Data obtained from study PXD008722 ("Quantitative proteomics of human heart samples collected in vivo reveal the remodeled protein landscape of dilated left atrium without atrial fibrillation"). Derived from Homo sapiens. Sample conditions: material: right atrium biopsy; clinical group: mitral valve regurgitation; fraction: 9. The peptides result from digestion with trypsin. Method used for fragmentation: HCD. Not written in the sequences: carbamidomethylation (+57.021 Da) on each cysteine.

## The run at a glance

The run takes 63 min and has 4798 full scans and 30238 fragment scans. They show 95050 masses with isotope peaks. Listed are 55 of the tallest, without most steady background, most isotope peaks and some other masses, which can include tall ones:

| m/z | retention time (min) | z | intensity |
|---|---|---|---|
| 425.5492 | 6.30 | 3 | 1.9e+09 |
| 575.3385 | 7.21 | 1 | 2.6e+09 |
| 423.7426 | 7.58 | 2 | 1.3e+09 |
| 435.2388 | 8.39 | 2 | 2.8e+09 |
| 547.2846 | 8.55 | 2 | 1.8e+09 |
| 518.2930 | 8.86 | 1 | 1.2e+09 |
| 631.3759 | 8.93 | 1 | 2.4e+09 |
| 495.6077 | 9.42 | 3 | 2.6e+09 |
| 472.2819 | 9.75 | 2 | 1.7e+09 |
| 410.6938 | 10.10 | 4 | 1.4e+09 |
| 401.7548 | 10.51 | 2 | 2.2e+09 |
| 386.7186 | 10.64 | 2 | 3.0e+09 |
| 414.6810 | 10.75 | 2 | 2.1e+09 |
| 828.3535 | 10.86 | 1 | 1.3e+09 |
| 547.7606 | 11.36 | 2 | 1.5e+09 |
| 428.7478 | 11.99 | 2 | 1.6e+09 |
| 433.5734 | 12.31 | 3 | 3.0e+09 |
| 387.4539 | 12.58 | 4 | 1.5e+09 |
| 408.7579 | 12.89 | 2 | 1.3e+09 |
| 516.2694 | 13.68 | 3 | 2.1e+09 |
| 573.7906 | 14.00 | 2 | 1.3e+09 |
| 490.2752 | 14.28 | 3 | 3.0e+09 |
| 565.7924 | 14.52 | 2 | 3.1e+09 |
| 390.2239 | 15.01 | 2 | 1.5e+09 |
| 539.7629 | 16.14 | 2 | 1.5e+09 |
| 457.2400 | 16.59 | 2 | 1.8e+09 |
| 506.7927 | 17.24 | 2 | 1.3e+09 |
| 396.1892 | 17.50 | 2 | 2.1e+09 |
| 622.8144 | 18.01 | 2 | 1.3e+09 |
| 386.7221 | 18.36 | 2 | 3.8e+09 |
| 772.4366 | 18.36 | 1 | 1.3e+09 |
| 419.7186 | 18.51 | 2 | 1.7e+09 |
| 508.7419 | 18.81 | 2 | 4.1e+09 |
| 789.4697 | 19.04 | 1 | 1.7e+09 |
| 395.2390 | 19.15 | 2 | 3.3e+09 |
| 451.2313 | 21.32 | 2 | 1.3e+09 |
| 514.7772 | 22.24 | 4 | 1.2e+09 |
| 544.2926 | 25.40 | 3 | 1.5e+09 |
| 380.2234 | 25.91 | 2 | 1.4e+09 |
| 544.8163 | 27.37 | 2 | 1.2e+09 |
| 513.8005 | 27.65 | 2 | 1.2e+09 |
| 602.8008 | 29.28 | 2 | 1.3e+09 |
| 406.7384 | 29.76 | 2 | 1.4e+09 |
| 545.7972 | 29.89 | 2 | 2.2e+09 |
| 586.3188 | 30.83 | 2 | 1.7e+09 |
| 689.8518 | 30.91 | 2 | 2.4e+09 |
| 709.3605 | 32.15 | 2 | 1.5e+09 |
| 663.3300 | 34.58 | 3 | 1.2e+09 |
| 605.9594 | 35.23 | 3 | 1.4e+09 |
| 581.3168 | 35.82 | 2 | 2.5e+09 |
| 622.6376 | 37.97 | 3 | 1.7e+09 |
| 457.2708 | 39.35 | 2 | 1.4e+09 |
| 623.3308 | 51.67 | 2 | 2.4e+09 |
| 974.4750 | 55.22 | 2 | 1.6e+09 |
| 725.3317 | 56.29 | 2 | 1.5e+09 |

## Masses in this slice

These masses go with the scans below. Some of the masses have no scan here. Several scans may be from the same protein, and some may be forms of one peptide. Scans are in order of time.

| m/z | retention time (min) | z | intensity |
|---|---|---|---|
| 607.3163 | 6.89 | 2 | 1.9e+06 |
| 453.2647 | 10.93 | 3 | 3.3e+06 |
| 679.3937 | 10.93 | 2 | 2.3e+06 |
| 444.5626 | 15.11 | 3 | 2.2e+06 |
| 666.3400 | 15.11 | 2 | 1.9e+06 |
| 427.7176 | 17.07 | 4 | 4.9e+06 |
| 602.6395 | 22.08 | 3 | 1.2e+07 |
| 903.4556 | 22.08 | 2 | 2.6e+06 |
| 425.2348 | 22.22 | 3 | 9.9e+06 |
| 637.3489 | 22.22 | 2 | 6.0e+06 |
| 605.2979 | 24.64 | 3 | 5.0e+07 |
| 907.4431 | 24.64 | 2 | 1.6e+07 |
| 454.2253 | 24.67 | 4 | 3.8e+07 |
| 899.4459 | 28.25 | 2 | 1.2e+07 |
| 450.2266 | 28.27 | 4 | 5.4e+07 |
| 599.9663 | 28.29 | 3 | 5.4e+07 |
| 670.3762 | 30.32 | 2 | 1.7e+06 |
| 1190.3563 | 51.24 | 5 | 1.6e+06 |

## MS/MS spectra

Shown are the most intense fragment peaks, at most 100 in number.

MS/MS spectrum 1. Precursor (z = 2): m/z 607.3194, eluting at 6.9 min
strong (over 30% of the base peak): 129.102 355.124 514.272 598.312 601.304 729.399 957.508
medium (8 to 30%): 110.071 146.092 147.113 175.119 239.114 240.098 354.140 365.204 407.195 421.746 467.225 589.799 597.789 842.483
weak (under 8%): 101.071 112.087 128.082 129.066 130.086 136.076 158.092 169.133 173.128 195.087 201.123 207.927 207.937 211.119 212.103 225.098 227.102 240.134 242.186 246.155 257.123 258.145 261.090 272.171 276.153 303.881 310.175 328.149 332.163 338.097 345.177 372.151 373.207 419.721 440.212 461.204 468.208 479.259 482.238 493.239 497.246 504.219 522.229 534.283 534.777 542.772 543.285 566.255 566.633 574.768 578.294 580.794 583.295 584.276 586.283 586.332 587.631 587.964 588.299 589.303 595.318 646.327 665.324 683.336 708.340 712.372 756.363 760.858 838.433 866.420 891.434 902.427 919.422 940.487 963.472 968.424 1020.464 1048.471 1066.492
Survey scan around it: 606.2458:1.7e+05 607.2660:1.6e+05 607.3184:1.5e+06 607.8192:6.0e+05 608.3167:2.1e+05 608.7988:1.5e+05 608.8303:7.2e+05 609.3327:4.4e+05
Fragment ions: 101.071 (a1) | 112.087 (immonium R-NH3) | 158.092 (y1-NH3) | 175.119 (y1) | 212.103 (int PN) | 239.114 (b2-H2O) | 240.098 (b2-NH3) | 242.186 (int LK) | 257.123 (b2) | 354.140 (b3-H2O) | 355.124 (b3-NH3) | 365.204 (y6++) | 372.151 (b3) | 421.746 (y7++) | 467.225 (b4-H2O) | 468.208 (b4-NH3) | 479.259 (y8++) | 497.246 (y4-NH3) | 514.272 (y4) | 534.283 (y9-H2O++) | 534.777 (y9-NH3++) | 543.285 (y9++) | 583.295 (y5-H2O) | 584.276 (y5-NH3) | 595.318 (b5-H2O) | 598.312 (precursor-H2O++) | 601.304 (y5) | 683.336 (b6-NH3) | 712.372 (y6-NH3) | 729.399 (y6) | 842.483 (y7) | 940.487 (y8-NH3) | 957.508 (y8)
Candidate: QQDLKSPNQR
Confidence in the match: firm
Source protein: Catenin alpha-3 (CTNNA3, Q9UI47)

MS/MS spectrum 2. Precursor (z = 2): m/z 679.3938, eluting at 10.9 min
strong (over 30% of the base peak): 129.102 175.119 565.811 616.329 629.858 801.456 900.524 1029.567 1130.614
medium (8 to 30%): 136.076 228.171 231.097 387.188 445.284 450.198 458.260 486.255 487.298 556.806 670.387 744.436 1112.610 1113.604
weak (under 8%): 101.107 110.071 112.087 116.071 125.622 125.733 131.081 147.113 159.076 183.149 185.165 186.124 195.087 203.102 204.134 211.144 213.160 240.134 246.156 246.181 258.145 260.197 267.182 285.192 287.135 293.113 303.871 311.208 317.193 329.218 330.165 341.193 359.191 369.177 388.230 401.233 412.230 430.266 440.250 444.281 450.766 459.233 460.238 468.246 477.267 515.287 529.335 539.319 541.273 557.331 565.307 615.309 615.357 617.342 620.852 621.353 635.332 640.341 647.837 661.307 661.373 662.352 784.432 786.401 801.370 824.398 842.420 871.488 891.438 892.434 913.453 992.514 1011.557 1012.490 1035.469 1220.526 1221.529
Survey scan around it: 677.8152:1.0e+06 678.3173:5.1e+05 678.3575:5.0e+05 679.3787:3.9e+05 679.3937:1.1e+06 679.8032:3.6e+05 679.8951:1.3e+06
Fragment ions: 101.107 (immonium K) | 112.087 (immonium R-NH3) | 175.119 (y1) | 186.124 (int GK) | 203.102 (int TE-CO) | 211.144 (b2-NH3) | 228.171 (b2) | 231.097 (int TE) | 240.134 (int KE-H2O) | 246.156 (y2) | 258.145 (int KE) | 285.192 (int VGK) | 311.208 (b3-H2O) | 317.193 (y3) | 329.218 (b3) | 330.165 (int TEV) | 359.191 (int KTE) | 387.188 (int TEVG) | 388.230 (y4) | 401.233 (y8++) | 430.266 (a4) | 440.250 (b4-H2O) | 450.766 (y9++) | 458.260 (b4) | 477.267 (b9-NH3++) | 487.298 (y5) | 515.287 (y10++) | 529.335 (a5) | 539.319 (b5-H2O) | 556.806 (y11-H2O++) | 557.331 (b5) | 565.811 (y11++) | 620.852 (y12-H2O++) | 629.858 (y12++) | 670.387 (precursor-H2O++) | 744.436 (y7) | 784.432 (y8-NH3) | 801.456 (y8) | 871.488 (b8) | 900.524 (y9) | 1011.557 (y10-H2O) | 1029.567 (y10) | 1130.614 (y11)
Candidate: VKTEVGKEVAAAR
Confidence in the match: firm
Source protein: DCC-interacting protein 13-beta (APPL2, Q8NEU8)

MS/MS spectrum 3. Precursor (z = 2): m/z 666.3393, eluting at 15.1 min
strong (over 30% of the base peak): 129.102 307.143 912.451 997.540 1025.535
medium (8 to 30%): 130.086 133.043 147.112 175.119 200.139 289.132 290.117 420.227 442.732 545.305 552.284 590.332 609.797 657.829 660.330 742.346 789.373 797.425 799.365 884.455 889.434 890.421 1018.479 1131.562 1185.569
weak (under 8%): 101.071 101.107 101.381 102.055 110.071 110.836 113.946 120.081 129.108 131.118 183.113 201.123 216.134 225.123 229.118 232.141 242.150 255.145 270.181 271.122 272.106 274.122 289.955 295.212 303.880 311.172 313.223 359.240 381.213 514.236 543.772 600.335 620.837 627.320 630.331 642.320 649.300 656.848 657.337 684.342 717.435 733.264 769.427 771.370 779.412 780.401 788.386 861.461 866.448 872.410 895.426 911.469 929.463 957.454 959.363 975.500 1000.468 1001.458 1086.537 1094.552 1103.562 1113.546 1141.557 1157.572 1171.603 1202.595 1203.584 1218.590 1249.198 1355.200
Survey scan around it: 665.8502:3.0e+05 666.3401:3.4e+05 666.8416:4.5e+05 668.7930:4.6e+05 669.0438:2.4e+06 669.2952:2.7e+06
Fragment ions: 101.071 (immonium Q) | 101.107 (immonium K) | 129.102 (y1-H2O) | 130.086 (y1-NH3) | 133.043 (immonium C(cam)) | 147.112 (y1) | 201.123 (a2) | 229.118 (b2) | 274.122 (int IC) | 289.132 (y2-H2O) | 290.117 (y2-NH3) | 307.143 (y2) | 420.227 (y3) | 514.236 (int DQNR) | 543.772 (y9-NH3++) | 552.284 (y9++) | 590.332 (y5) | 609.797 (y10++) | 627.320 (b5) | 657.337 (precursor-H2O++) | 657.829 (precursor-NH3++) | 742.346 (b6) | 771.370 (a7) | 799.365 (b7) | 861.461 (y7) | 884.455 (a8) | 895.426 (b8-NH3) | 912.451 (b8) | 975.500 (y8) | 997.540 (a9) | 1025.535 (b9) | 1086.537 (y9-NH3) | 1103.562 (y9) | 1157.572 (a10) | 1185.569 (b10) | 1218.590 (y10)
Candidate: IDQNRDGIICK
Confidence in the match: firm
Source protein: Myosin regulatory light chain 2, atrial isoform (MYL7, Q01449)

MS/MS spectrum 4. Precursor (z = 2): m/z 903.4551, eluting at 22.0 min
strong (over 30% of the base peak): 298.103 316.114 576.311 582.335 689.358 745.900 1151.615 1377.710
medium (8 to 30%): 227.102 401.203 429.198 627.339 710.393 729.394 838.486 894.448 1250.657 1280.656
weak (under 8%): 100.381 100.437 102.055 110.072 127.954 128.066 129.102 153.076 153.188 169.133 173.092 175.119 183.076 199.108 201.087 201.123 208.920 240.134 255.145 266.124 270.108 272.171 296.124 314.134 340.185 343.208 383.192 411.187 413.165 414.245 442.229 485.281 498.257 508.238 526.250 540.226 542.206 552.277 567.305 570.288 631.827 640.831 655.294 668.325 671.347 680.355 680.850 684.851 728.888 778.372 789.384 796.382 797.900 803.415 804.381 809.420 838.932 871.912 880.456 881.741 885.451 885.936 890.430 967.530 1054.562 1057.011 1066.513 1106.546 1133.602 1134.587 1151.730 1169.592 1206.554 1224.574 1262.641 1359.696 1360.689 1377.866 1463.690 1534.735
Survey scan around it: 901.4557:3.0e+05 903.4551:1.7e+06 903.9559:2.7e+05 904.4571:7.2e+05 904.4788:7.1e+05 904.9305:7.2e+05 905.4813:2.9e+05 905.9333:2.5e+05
Fragment ions: 102.055 (a1) | 173.092 (a2) | 175.119 (y1) | 183.076 (b2-H2O) | 199.108 (int PE-CO) | 201.087 (b2) | 227.102 (int PE) | 240.134 (int PAA) | 255.145 (y2-NH3) | 272.171 (y2) | 296.124 (int EPS-H2O) | 298.103 (b3-H2O) | 314.134 (int EPS) | 316.114 (b3) | 340.185 (int LPE) | 343.208 (y3) | 401.203 (a4) | 411.187 (b4-H2O) | 414.245 (y4) | 429.198 (b4) | 442.229 (int PSEK) | 485.281 (y5) | 498.257 (a5) | 508.238 (b5-H2O) | 526.250 (b5) | 540.226 (int PEPSE) | 567.305 (y11-H2O++) | 570.288 (int PSEKQ) | 576.311 (y11++) | 582.335 (y6) | 631.827 (y12-H2O++) | 640.831 (y12++) | 655.294 (b6) | 668.325 (int PEPSEK) | 680.355 (y13-H2O++) | 680.850 (y13-NH3++) | 689.358 (y13++) | 710.393 (y7) | 745.900 (y14++) | 803.415 (y15++) | 838.486 (y8) | 838.932 (y16++) | 894.448 (precursor-H2O++) | 967.530 (y9) | 1054.562 (y10) | 1133.602 (y11-H2O) | 1134.587 (y11-NH3) | 1151.615 (y11) | 1206.554 (b11-H2O) | 1224.574 (b11) | 1262.641 (y12-H2O) | 1280.656 (y12) | 1359.696 (y13-H2O) | 1360.689 (y13-NH3) | 1377.710 (y13) | 1463.690 (b14) | 1534.735 (b15)
Candidate: EADLPEPSEKQPAAAPR
Confidence in the match: firm
Source protein: Microtubule-associated protein tau (MAPT, P10636)

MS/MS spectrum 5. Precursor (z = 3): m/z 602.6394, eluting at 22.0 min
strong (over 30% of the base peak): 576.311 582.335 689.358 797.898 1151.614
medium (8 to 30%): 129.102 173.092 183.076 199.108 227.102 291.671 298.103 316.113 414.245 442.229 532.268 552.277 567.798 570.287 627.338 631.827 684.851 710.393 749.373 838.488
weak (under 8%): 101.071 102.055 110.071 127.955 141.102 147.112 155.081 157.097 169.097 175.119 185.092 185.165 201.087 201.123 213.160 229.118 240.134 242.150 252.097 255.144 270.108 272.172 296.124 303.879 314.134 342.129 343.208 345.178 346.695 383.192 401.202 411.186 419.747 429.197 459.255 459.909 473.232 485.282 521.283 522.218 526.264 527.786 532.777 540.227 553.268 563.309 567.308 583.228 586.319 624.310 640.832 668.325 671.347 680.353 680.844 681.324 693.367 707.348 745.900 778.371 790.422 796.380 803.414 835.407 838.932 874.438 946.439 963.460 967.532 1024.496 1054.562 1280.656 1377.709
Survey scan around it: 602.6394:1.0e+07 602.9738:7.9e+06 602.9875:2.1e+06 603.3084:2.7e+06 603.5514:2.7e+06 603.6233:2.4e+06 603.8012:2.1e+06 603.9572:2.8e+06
The same neutral mass as scan 4, at another charge and at about the same time. The peaks in common include that scan's y11++, y12, y12++, y13, y13++, y14++, y15++ and y16++.
Fragment ions: 101.071 (immonium Q) | 102.055 (a1) | 141.102 (int PA-CO) | 157.097 (int PS-CO) | 169.097 (int PA) | 173.092 (a2) | 175.119 (y1) | 183.076 (b2-H2O) | 185.092 (int PS) | 199.108 (int PE-CO) | 201.087 (b2) | 201.123 (int DL-CO) | 227.102 (int PE) | 229.118 (int DL) | 240.134 (int PAA) | 255.144 (y2-NH3) | 272.172 (y2) | 291.671 (y6++) | 296.124 (int EPS-H2O) | 298.103 (b3-H2O) | 314.134 (int EPS) | 316.113 (b3) | 343.208 (y3) | 345.178 (int SEK) | 401.202 (a4) | 411.186 (b4-H2O) | 414.245 (y4) | 419.747 (y8++) | 429.197 (b4) | 442.229 (int PSEK) | 473.232 (int SEKQ) | 485.282 (y5) | 527.786 (y10++) | 540.227 (int PEPSE) | 567.308 (y11-H2O++) | 567.798 (y11-NH3++) | 570.287 (int PSEKQ) | 576.311 (y11++) | 582.335 (y6) | 631.827 (y12-H2O++) | 640.832 (y12++) | 668.325 (int PEPSEK) | 680.353 (y13-H2O++) | 680.844 (y13-NH3++) | 689.358 (y13++) | 693.367 (y7-NH3) | 710.393 (y7) | 745.900 (y14++) | 803.414 (y15++) | 838.488 (y8) | 838.932 (y16++) | 967.532 (y9) | 1054.562 (y10) | 1151.614 (y11) | 1280.656 (y12) | 1377.709 (y13)
Candidate: EADLPEPSEKQPAAAPR
Confidence in the match: firm
Source protein: Microtubule-associated protein tau (MAPT, P10636)
Likely also present: GALQQGEAFQR/2 at m/z 602.81, with 242.150 (b3) | 521.283 (y4) | 707.348 (y6) | 835.407 (y7) | 963.460 (y8)

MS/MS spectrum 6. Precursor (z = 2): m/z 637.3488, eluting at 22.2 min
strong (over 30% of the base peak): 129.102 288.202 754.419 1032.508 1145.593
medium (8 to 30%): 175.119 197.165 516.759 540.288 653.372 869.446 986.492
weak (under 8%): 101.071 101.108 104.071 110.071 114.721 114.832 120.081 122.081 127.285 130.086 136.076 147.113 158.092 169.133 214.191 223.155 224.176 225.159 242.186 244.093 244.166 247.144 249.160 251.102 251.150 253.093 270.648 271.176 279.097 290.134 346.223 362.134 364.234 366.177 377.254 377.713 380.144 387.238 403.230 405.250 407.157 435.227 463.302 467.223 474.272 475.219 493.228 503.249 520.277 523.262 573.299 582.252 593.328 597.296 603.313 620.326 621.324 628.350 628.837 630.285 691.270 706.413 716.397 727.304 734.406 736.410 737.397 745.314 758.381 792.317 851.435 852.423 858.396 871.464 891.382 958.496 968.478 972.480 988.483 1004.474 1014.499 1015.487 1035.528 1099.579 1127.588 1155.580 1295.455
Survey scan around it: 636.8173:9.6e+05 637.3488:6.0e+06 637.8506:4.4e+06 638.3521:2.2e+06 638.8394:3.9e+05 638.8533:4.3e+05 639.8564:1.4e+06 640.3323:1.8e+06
Fragment ions: 101.108 (a1) | 110.071 (immonium H) | 136.076 (immonium Y) | 158.092 (y1-NH3) | 175.119 (y1) | 214.191 (a2) | 223.155 (int IH-CO) | 224.176 (b2-H2O) | 225.159 (b2-NH3) | 242.186 (b2) | 251.102 (int YD-CO) | 251.150 (int IH) | 253.093 (int HD) | 271.176 (y2-NH3) | 279.097 (int YD) | 288.202 (y2) | 362.134 (int YDT-H2O) | 366.177 (int IHD) | 377.254 (a3) | 377.713 (y6++) | 380.144 (int YDT) | 387.238 (b3-H2O) | 403.230 (y3) | 405.250 (b3) | 435.227 (y7++) | 467.223 (int DTIH) | 493.228 (int IYDT) | 503.249 (b4-NH3) | 516.759 (y8++) | 520.277 (b4) | 523.262 (y4-NH3) | 540.288 (y4) | 573.299 (y9++) | 593.328 (a5) | 603.313 (b5-H2O) | 621.324 (b5) | 628.837 (precursor-NH3++) | 653.372 (y5) | 706.413 (a6) | 716.397 (b6-H2O) | 734.406 (b6) | 736.410 (y6-H2O) | 737.397 (y6-NH3) | 754.419 (y6) | 851.435 (y7-H2O) | 852.423 (y7-NH3) | 869.446 (y7) | 871.464 (b7) | 958.496 (a8) | 968.478 (b8-H2O) | 986.492 (b8) | 1014.499 (y8-H2O) | 1015.487 (y8-NH3) | 1032.508 (y8) | 1099.579 (b9) | 1127.588 (y9-H2O) | 1145.593 (y9)
Candidate: KIYDTIHDIR
Confidence in the match: firm
Source protein: Catenin alpha-3 (CTNNA3, Q9UI47)

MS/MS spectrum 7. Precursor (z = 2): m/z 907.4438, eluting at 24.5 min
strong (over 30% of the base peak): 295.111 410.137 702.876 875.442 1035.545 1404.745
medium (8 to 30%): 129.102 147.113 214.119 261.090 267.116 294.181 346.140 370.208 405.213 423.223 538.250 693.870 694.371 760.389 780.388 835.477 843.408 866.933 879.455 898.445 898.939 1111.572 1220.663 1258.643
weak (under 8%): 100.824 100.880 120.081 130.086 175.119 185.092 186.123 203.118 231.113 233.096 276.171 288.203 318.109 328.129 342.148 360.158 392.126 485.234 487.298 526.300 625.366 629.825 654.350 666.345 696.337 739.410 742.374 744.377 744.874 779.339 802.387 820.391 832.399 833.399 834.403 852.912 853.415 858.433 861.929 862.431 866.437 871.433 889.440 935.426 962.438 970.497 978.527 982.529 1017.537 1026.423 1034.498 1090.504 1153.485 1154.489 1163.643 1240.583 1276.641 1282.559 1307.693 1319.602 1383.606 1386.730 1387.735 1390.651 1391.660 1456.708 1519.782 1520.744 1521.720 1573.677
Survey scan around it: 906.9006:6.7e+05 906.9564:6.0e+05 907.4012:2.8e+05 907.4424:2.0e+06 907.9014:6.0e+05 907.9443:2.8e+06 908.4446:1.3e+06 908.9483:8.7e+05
Fragment ions: 120.081 (immonium F) | 129.102 (y1-H2O) | 130.086 (y1-NH3) | 147.113 (y1) | 185.092 (int PS) | 186.123 (int GK) | 214.119 (int VN) | 231.113 (b2-CH4SO) | 267.116 (a2) | 276.171 (y2-H2O) | 294.181 (y2) | 295.111 (b2) | 346.140 (b3-CH4SO) | 360.158 (int FDP) | 370.208 (int PSGK) | 392.126 (b3-H2O) | 405.213 (y3-H2O) | 410.137 (b3) | 423.223 (y3) | 526.300 (int PSGKGV) | 538.250 (y4) | 654.350 (y12++) | 666.345 (y5) | 693.870 (y13-H2O++) | 694.371 (y13-H2O++ isotope) | 696.337 (b13++) | 702.876 (y13++) | 760.389 (y14++) | 779.339 (b7) | 780.388 (y6) | 862.431 (y7-NH3) | 871.433 (b9-CH4SO) | 875.442 (precursor-CH4SO++) | 879.455 (y7) | 935.426 (b9) | 970.497 (b10-CH4SO) | 978.527 (y8) | 1017.537 (y9-H2O) | 1034.498 (b10) | 1035.545 (y9) | 1163.643 (y10) | 1220.663 (y11) | 1276.641 (b12) | 1307.693 (y12) | 1386.730 (y13-H2O) | 1387.735 (y13-H2O isotope) | 1391.660 (b13) | 1404.745 (y13) | 1456.708 (b14-CH4SO) | 1519.782 (y14)
Candidate: M(ox)FDPSGKGVVNKDEFK
Confidence in the match: firm
Source protein: Myosin regulatory light chain 2, atrial isoform (MYL7, Q01449)

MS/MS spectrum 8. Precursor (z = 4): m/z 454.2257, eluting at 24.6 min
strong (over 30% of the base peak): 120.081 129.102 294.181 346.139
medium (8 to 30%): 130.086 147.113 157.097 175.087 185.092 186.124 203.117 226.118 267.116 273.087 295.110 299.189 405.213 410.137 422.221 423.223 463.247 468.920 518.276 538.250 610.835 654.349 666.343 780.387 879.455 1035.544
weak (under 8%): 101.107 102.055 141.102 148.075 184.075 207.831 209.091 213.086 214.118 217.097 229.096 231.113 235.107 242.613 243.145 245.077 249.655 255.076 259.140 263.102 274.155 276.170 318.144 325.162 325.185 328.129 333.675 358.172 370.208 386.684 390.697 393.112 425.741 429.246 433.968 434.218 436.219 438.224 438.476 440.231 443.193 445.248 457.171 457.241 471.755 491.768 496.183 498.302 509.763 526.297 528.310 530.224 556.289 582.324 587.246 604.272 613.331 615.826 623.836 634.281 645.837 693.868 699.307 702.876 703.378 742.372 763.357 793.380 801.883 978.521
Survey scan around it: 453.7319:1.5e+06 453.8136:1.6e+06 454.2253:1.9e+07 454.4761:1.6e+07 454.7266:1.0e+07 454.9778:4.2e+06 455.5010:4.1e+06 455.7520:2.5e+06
The same neutral mass as scan 7, at another charge and at about the same time. The peaks in common include that scan's y4, y5, y6, y7, y8, y9, y12++ and y13++.
Fragment ions: 101.107 (immonium K) | 102.055 (immonium E) | 120.081 (immonium F) | 129.102 (y1-H2O) | 130.086 (y1-NH3) | 147.113 (y1) | 157.097 (int GV) | 185.092 (int PS) | 186.124 (int GK) | 213.086 (int DP) | 214.118 (int VN) | 231.113 (b2-CH4SO) | 235.107 (int FD-CO) | 243.145 (int NK) | 245.077 (int DE) | 263.102 (int FD) | 267.116 (a2) | 276.170 (y2-H2O) | 294.181 (y2) | 295.110 (b2) | 325.162 (y5-NH3++) | 333.675 (y5++) | 346.139 (b3-CH4SO) | 358.172 (int NKD) | 370.208 (int PSGK) | 390.697 (y6++) | 405.213 (y3-H2O) | 410.137 (b3) | 423.223 (y3) | 438.224 (precursor-CH4SO++++) | 438.476 (precursor-CH4SO++++ isotope) | 440.231 (y7++) | 443.193 (b4-CH4SO) | 457.241 (int VNKD) | 468.920 (y13+++) | 509.763 (y9-NH3++) | 518.276 (y9++) | 526.297 (int PSGKGV) | 530.224 (b5-CH4SO) | 538.250 (y4) | 556.289 (y15+++) | 582.324 (y10++) | 587.246 (b6-CH4SO) | 610.835 (y11++) | 645.837 (y12-NH3++) | 654.349 (y12++) | 666.343 (y5) | 693.868 (y13-H2O++) | 702.876 (y13++) | 703.378 (y13++ isotope) | 763.357 (y6-NH3) | 780.387 (y6) | 879.455 (y7) | 978.521 (y8) | 1035.544 (y9)
Candidate: M(ox)FDPSGKGVVNKDEFK
Confidence in the match: firm
Source protein: Myosin regulatory light chain 2, atrial isoform (MYL7, Q01449)

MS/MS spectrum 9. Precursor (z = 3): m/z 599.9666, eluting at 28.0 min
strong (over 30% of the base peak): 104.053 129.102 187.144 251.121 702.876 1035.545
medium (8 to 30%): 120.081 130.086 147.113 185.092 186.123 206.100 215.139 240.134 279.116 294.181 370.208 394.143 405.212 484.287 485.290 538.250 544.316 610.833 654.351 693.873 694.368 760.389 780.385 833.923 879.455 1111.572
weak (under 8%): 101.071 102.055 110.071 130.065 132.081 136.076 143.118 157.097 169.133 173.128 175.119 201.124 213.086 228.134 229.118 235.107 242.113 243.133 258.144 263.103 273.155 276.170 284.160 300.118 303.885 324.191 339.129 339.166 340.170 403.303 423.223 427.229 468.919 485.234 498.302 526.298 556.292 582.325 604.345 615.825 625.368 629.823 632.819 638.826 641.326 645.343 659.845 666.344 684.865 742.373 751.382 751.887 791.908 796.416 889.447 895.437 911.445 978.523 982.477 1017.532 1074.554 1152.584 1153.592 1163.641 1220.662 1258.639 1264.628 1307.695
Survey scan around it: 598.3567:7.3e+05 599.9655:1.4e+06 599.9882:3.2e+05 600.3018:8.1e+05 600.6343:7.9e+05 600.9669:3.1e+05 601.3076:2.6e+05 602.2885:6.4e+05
Relative to scan 7, this peptide measures about 16.00 Da lighter. The peaks in common include scan 7's y8, y9, y10, y11, y12, y12++, y13++ and y14++. Shifted by that mass: scan 7's b2 to 279.116, b3 to 394.143.
Fragment ions: 102.055 (immonium E) | 104.053 (immonium M) | 120.081 (immonium F) | 129.102 (y1-H2O) | 130.086 (y1-NH3) | 147.113 (y1) | 157.097 (int GV) | 185.092 (int PS) | 186.123 (int GK) | 213.086 (int DP) | 235.107 (int FD-CO) | 242.113 (int PSG) | 251.121 (a2) | 263.103 (int FD) | 273.155 (int SGK) | 276.170 (y2-H2O) | 279.116 (b2) | 294.181 (y2) | 300.118 (int DPS) | 370.208 (int PSGK) | 394.143 (b3) | 405.212 (y3-H2O) | 423.223 (y3) | 427.229 (int PSGKG) | 468.919 (y13+++) | 526.298 (int PSGKGV) | 538.250 (y4) | 582.325 (y10++) | 610.833 (y11++) | 645.343 (y12-H2O++) | 654.351 (y12++) | 666.344 (y5) | 693.873 (y13-H2O++) | 694.368 (y13-NH3++) | 702.876 (y13++) | 751.382 (y14-H2O++) | 760.389 (y14++) | 780.385 (y6) | 833.923 (y15++) | 879.455 (y7) | 978.523 (y8) | 1017.532 (y9-H2O) | 1035.545 (y9) | 1163.641 (y10) | 1220.662 (y11) | 1307.695 (y12)
Candidate: MFDPSGKGVVNKDEFK
Confidence in the match: firm
Source protein: Myosin regulatory light chain 2, atrial isoform (MYL7, Q01449)

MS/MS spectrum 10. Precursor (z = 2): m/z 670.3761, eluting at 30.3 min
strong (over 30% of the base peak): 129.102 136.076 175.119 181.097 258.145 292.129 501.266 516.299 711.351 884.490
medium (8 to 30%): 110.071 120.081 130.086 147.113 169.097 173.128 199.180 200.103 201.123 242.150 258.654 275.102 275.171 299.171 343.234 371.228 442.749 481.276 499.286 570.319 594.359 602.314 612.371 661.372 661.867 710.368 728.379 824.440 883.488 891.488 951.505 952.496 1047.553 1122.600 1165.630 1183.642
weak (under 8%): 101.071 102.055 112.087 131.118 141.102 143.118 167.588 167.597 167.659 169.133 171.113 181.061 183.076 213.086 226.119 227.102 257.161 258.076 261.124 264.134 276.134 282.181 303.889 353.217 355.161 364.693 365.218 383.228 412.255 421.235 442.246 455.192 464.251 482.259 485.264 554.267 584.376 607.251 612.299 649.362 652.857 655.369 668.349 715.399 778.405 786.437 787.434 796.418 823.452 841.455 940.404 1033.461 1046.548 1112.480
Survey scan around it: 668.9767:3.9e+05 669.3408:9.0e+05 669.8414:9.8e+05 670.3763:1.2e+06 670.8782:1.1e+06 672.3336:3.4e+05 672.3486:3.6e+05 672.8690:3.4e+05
Fragment ions: 101.071 (immonium Q) | 112.087 (immonium R-NH3) | 173.128 (a2) | 175.119 (y1) | 201.123 (b2) | 258.145 (b3) | 299.171 (int GLQ) | 343.234 (a4) | 353.217 (b4-H2O) | 364.693 (y6++) | 371.228 (b4) | 412.255 (int LGLQ) | 421.235 (y7++) | 481.276 (b5-H2O) | 482.259 (b5-NH3) | 485.264 (y8++) | 499.286 (b5) | 516.299 (y4) | 554.267 (int PDGQR) | 570.319 (y10++) | 584.376 (a6) | 594.359 (b6-H2O) | 612.371 (b6) | 661.372 (precursor-H2O++) | 661.867 (precursor-NH3++) | 710.368 (y6-H2O) | 711.351 (y6-NH3) | 728.379 (y6) | 823.452 (y7-H2O) | 841.455 (y7) | 951.505 (y8-H2O) | 952.496 (y8-NH3) | 1122.600 (y10-NH3) | 1165.630 (b11)
Candidate: SLGLQLPDGQRR
Confidence in the match: firm
Source protein: Phosphoribosylformylglycinamidine synthase (PFAS, O15067)

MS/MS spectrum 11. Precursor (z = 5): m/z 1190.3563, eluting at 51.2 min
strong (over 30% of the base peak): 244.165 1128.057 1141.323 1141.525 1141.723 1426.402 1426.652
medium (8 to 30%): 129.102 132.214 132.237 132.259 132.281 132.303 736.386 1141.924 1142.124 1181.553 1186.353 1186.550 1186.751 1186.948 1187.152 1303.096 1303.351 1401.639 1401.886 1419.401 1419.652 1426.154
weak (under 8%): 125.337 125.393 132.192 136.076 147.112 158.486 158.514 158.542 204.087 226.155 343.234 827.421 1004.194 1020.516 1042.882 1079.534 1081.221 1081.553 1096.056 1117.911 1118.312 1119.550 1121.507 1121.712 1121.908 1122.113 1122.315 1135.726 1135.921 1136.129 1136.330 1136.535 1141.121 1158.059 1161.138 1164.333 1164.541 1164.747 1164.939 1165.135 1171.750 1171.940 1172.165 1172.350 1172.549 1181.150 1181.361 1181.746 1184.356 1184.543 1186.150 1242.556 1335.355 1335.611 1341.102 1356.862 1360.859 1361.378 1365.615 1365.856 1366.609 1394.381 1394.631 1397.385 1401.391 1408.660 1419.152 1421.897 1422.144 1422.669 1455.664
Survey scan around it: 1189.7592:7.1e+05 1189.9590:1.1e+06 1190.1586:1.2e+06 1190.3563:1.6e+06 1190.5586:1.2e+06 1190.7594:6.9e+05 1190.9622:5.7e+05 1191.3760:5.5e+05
Fragment ions: nothing assigned
Candidate: no peptide assigned

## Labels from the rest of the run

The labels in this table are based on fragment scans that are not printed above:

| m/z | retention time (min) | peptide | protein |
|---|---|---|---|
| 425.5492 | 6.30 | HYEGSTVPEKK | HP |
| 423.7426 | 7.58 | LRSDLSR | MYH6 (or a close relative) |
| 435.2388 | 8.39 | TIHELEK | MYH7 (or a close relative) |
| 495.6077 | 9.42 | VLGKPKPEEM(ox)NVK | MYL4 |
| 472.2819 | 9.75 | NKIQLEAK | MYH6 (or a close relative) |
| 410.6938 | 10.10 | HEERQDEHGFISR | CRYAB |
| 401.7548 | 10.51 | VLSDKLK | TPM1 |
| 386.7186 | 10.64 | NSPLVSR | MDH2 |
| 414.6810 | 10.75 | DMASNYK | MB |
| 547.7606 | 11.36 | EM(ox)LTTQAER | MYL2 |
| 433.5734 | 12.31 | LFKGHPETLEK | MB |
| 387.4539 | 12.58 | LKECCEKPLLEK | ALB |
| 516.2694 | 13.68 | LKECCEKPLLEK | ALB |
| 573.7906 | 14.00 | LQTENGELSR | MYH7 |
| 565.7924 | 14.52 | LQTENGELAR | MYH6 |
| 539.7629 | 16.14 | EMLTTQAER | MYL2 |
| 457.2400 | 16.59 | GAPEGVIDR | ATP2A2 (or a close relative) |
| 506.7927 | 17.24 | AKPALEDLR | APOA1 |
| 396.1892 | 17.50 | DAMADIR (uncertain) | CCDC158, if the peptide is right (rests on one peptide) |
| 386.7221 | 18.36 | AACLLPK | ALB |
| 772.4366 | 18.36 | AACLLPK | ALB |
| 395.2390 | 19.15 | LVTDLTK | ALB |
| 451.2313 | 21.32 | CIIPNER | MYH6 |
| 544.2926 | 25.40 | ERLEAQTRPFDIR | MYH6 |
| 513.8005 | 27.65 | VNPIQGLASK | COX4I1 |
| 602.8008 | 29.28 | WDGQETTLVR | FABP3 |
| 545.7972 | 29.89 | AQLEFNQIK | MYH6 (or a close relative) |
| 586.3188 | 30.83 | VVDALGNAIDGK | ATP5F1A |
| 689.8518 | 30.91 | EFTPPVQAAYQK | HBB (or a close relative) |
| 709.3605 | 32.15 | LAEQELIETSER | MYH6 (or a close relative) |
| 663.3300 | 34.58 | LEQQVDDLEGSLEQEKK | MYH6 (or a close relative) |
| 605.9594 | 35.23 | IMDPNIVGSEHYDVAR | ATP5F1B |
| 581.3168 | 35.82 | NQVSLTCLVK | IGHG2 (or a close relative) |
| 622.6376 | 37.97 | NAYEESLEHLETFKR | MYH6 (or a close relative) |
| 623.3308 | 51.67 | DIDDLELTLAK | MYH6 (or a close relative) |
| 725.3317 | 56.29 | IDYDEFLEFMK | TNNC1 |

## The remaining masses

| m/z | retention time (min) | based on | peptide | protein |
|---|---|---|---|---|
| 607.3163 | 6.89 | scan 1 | QQDLKSPNQR | CTNNA3 |
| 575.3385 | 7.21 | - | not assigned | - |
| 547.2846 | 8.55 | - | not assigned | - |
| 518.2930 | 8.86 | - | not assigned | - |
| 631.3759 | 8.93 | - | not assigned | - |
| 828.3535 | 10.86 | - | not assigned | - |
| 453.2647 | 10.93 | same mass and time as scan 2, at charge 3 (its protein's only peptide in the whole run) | VKTEVGKEVAAAR | APPL2 (rests on one peptide) |
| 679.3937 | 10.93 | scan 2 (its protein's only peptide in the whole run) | VKTEVGKEVAAAR | APPL2 (rests on one peptide) |
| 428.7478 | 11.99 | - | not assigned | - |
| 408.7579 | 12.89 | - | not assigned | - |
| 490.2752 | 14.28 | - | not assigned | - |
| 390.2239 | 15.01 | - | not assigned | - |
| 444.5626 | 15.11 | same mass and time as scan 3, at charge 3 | IDQNRDGIICK | MYL7 |
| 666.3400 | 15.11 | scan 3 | IDQNRDGIICK | MYL7 |
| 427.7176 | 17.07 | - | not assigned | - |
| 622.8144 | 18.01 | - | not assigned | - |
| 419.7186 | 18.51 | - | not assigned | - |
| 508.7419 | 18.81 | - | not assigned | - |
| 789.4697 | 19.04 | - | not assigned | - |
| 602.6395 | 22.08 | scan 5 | EADLPEPSEKQPAAAPR | MAPT |
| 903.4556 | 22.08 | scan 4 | EADLPEPSEKQPAAAPR | MAPT |
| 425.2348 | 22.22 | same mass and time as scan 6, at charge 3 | KIYDTIHDIR | CTNNA3 |
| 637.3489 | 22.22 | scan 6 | KIYDTIHDIR | CTNNA3 |
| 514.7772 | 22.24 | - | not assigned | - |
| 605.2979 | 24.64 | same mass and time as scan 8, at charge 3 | M(ox)FDPSGKGVVNKDEFK | MYL7 |
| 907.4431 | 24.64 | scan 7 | M(ox)FDPSGKGVVNKDEFK | MYL7 |
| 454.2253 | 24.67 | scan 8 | M(ox)FDPSGKGVVNKDEFK | MYL7 |
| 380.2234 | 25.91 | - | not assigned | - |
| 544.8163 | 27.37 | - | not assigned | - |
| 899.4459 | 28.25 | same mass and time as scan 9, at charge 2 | MFDPSGKGVVNKDEFK | MYL7 |
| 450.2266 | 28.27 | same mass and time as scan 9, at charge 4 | MFDPSGKGVVNKDEFK | MYL7 |
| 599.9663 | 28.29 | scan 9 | MFDPSGKGVVNKDEFK | MYL7 |
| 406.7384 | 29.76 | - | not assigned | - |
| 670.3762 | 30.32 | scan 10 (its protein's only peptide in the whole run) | SLGLQLPDGQRR | PFAS (rests on one peptide) |
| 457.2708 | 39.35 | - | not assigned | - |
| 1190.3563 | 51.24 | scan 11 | not assigned | - |
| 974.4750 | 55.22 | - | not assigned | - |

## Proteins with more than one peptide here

- Scans 1 and 6: 2 peptides of Catenin alpha-3 (CTNNA3, Q9UI47). These scans cover residues 192-201 and 612-621 of its 895 residues.
- Scans 3, 7, 8 and 9: 2 peptides of Myosin regulatory light chain 2, atrial isoform (MYL7, Q01449). These scans cover residues 44-54 and 113-128 of its 175 residues.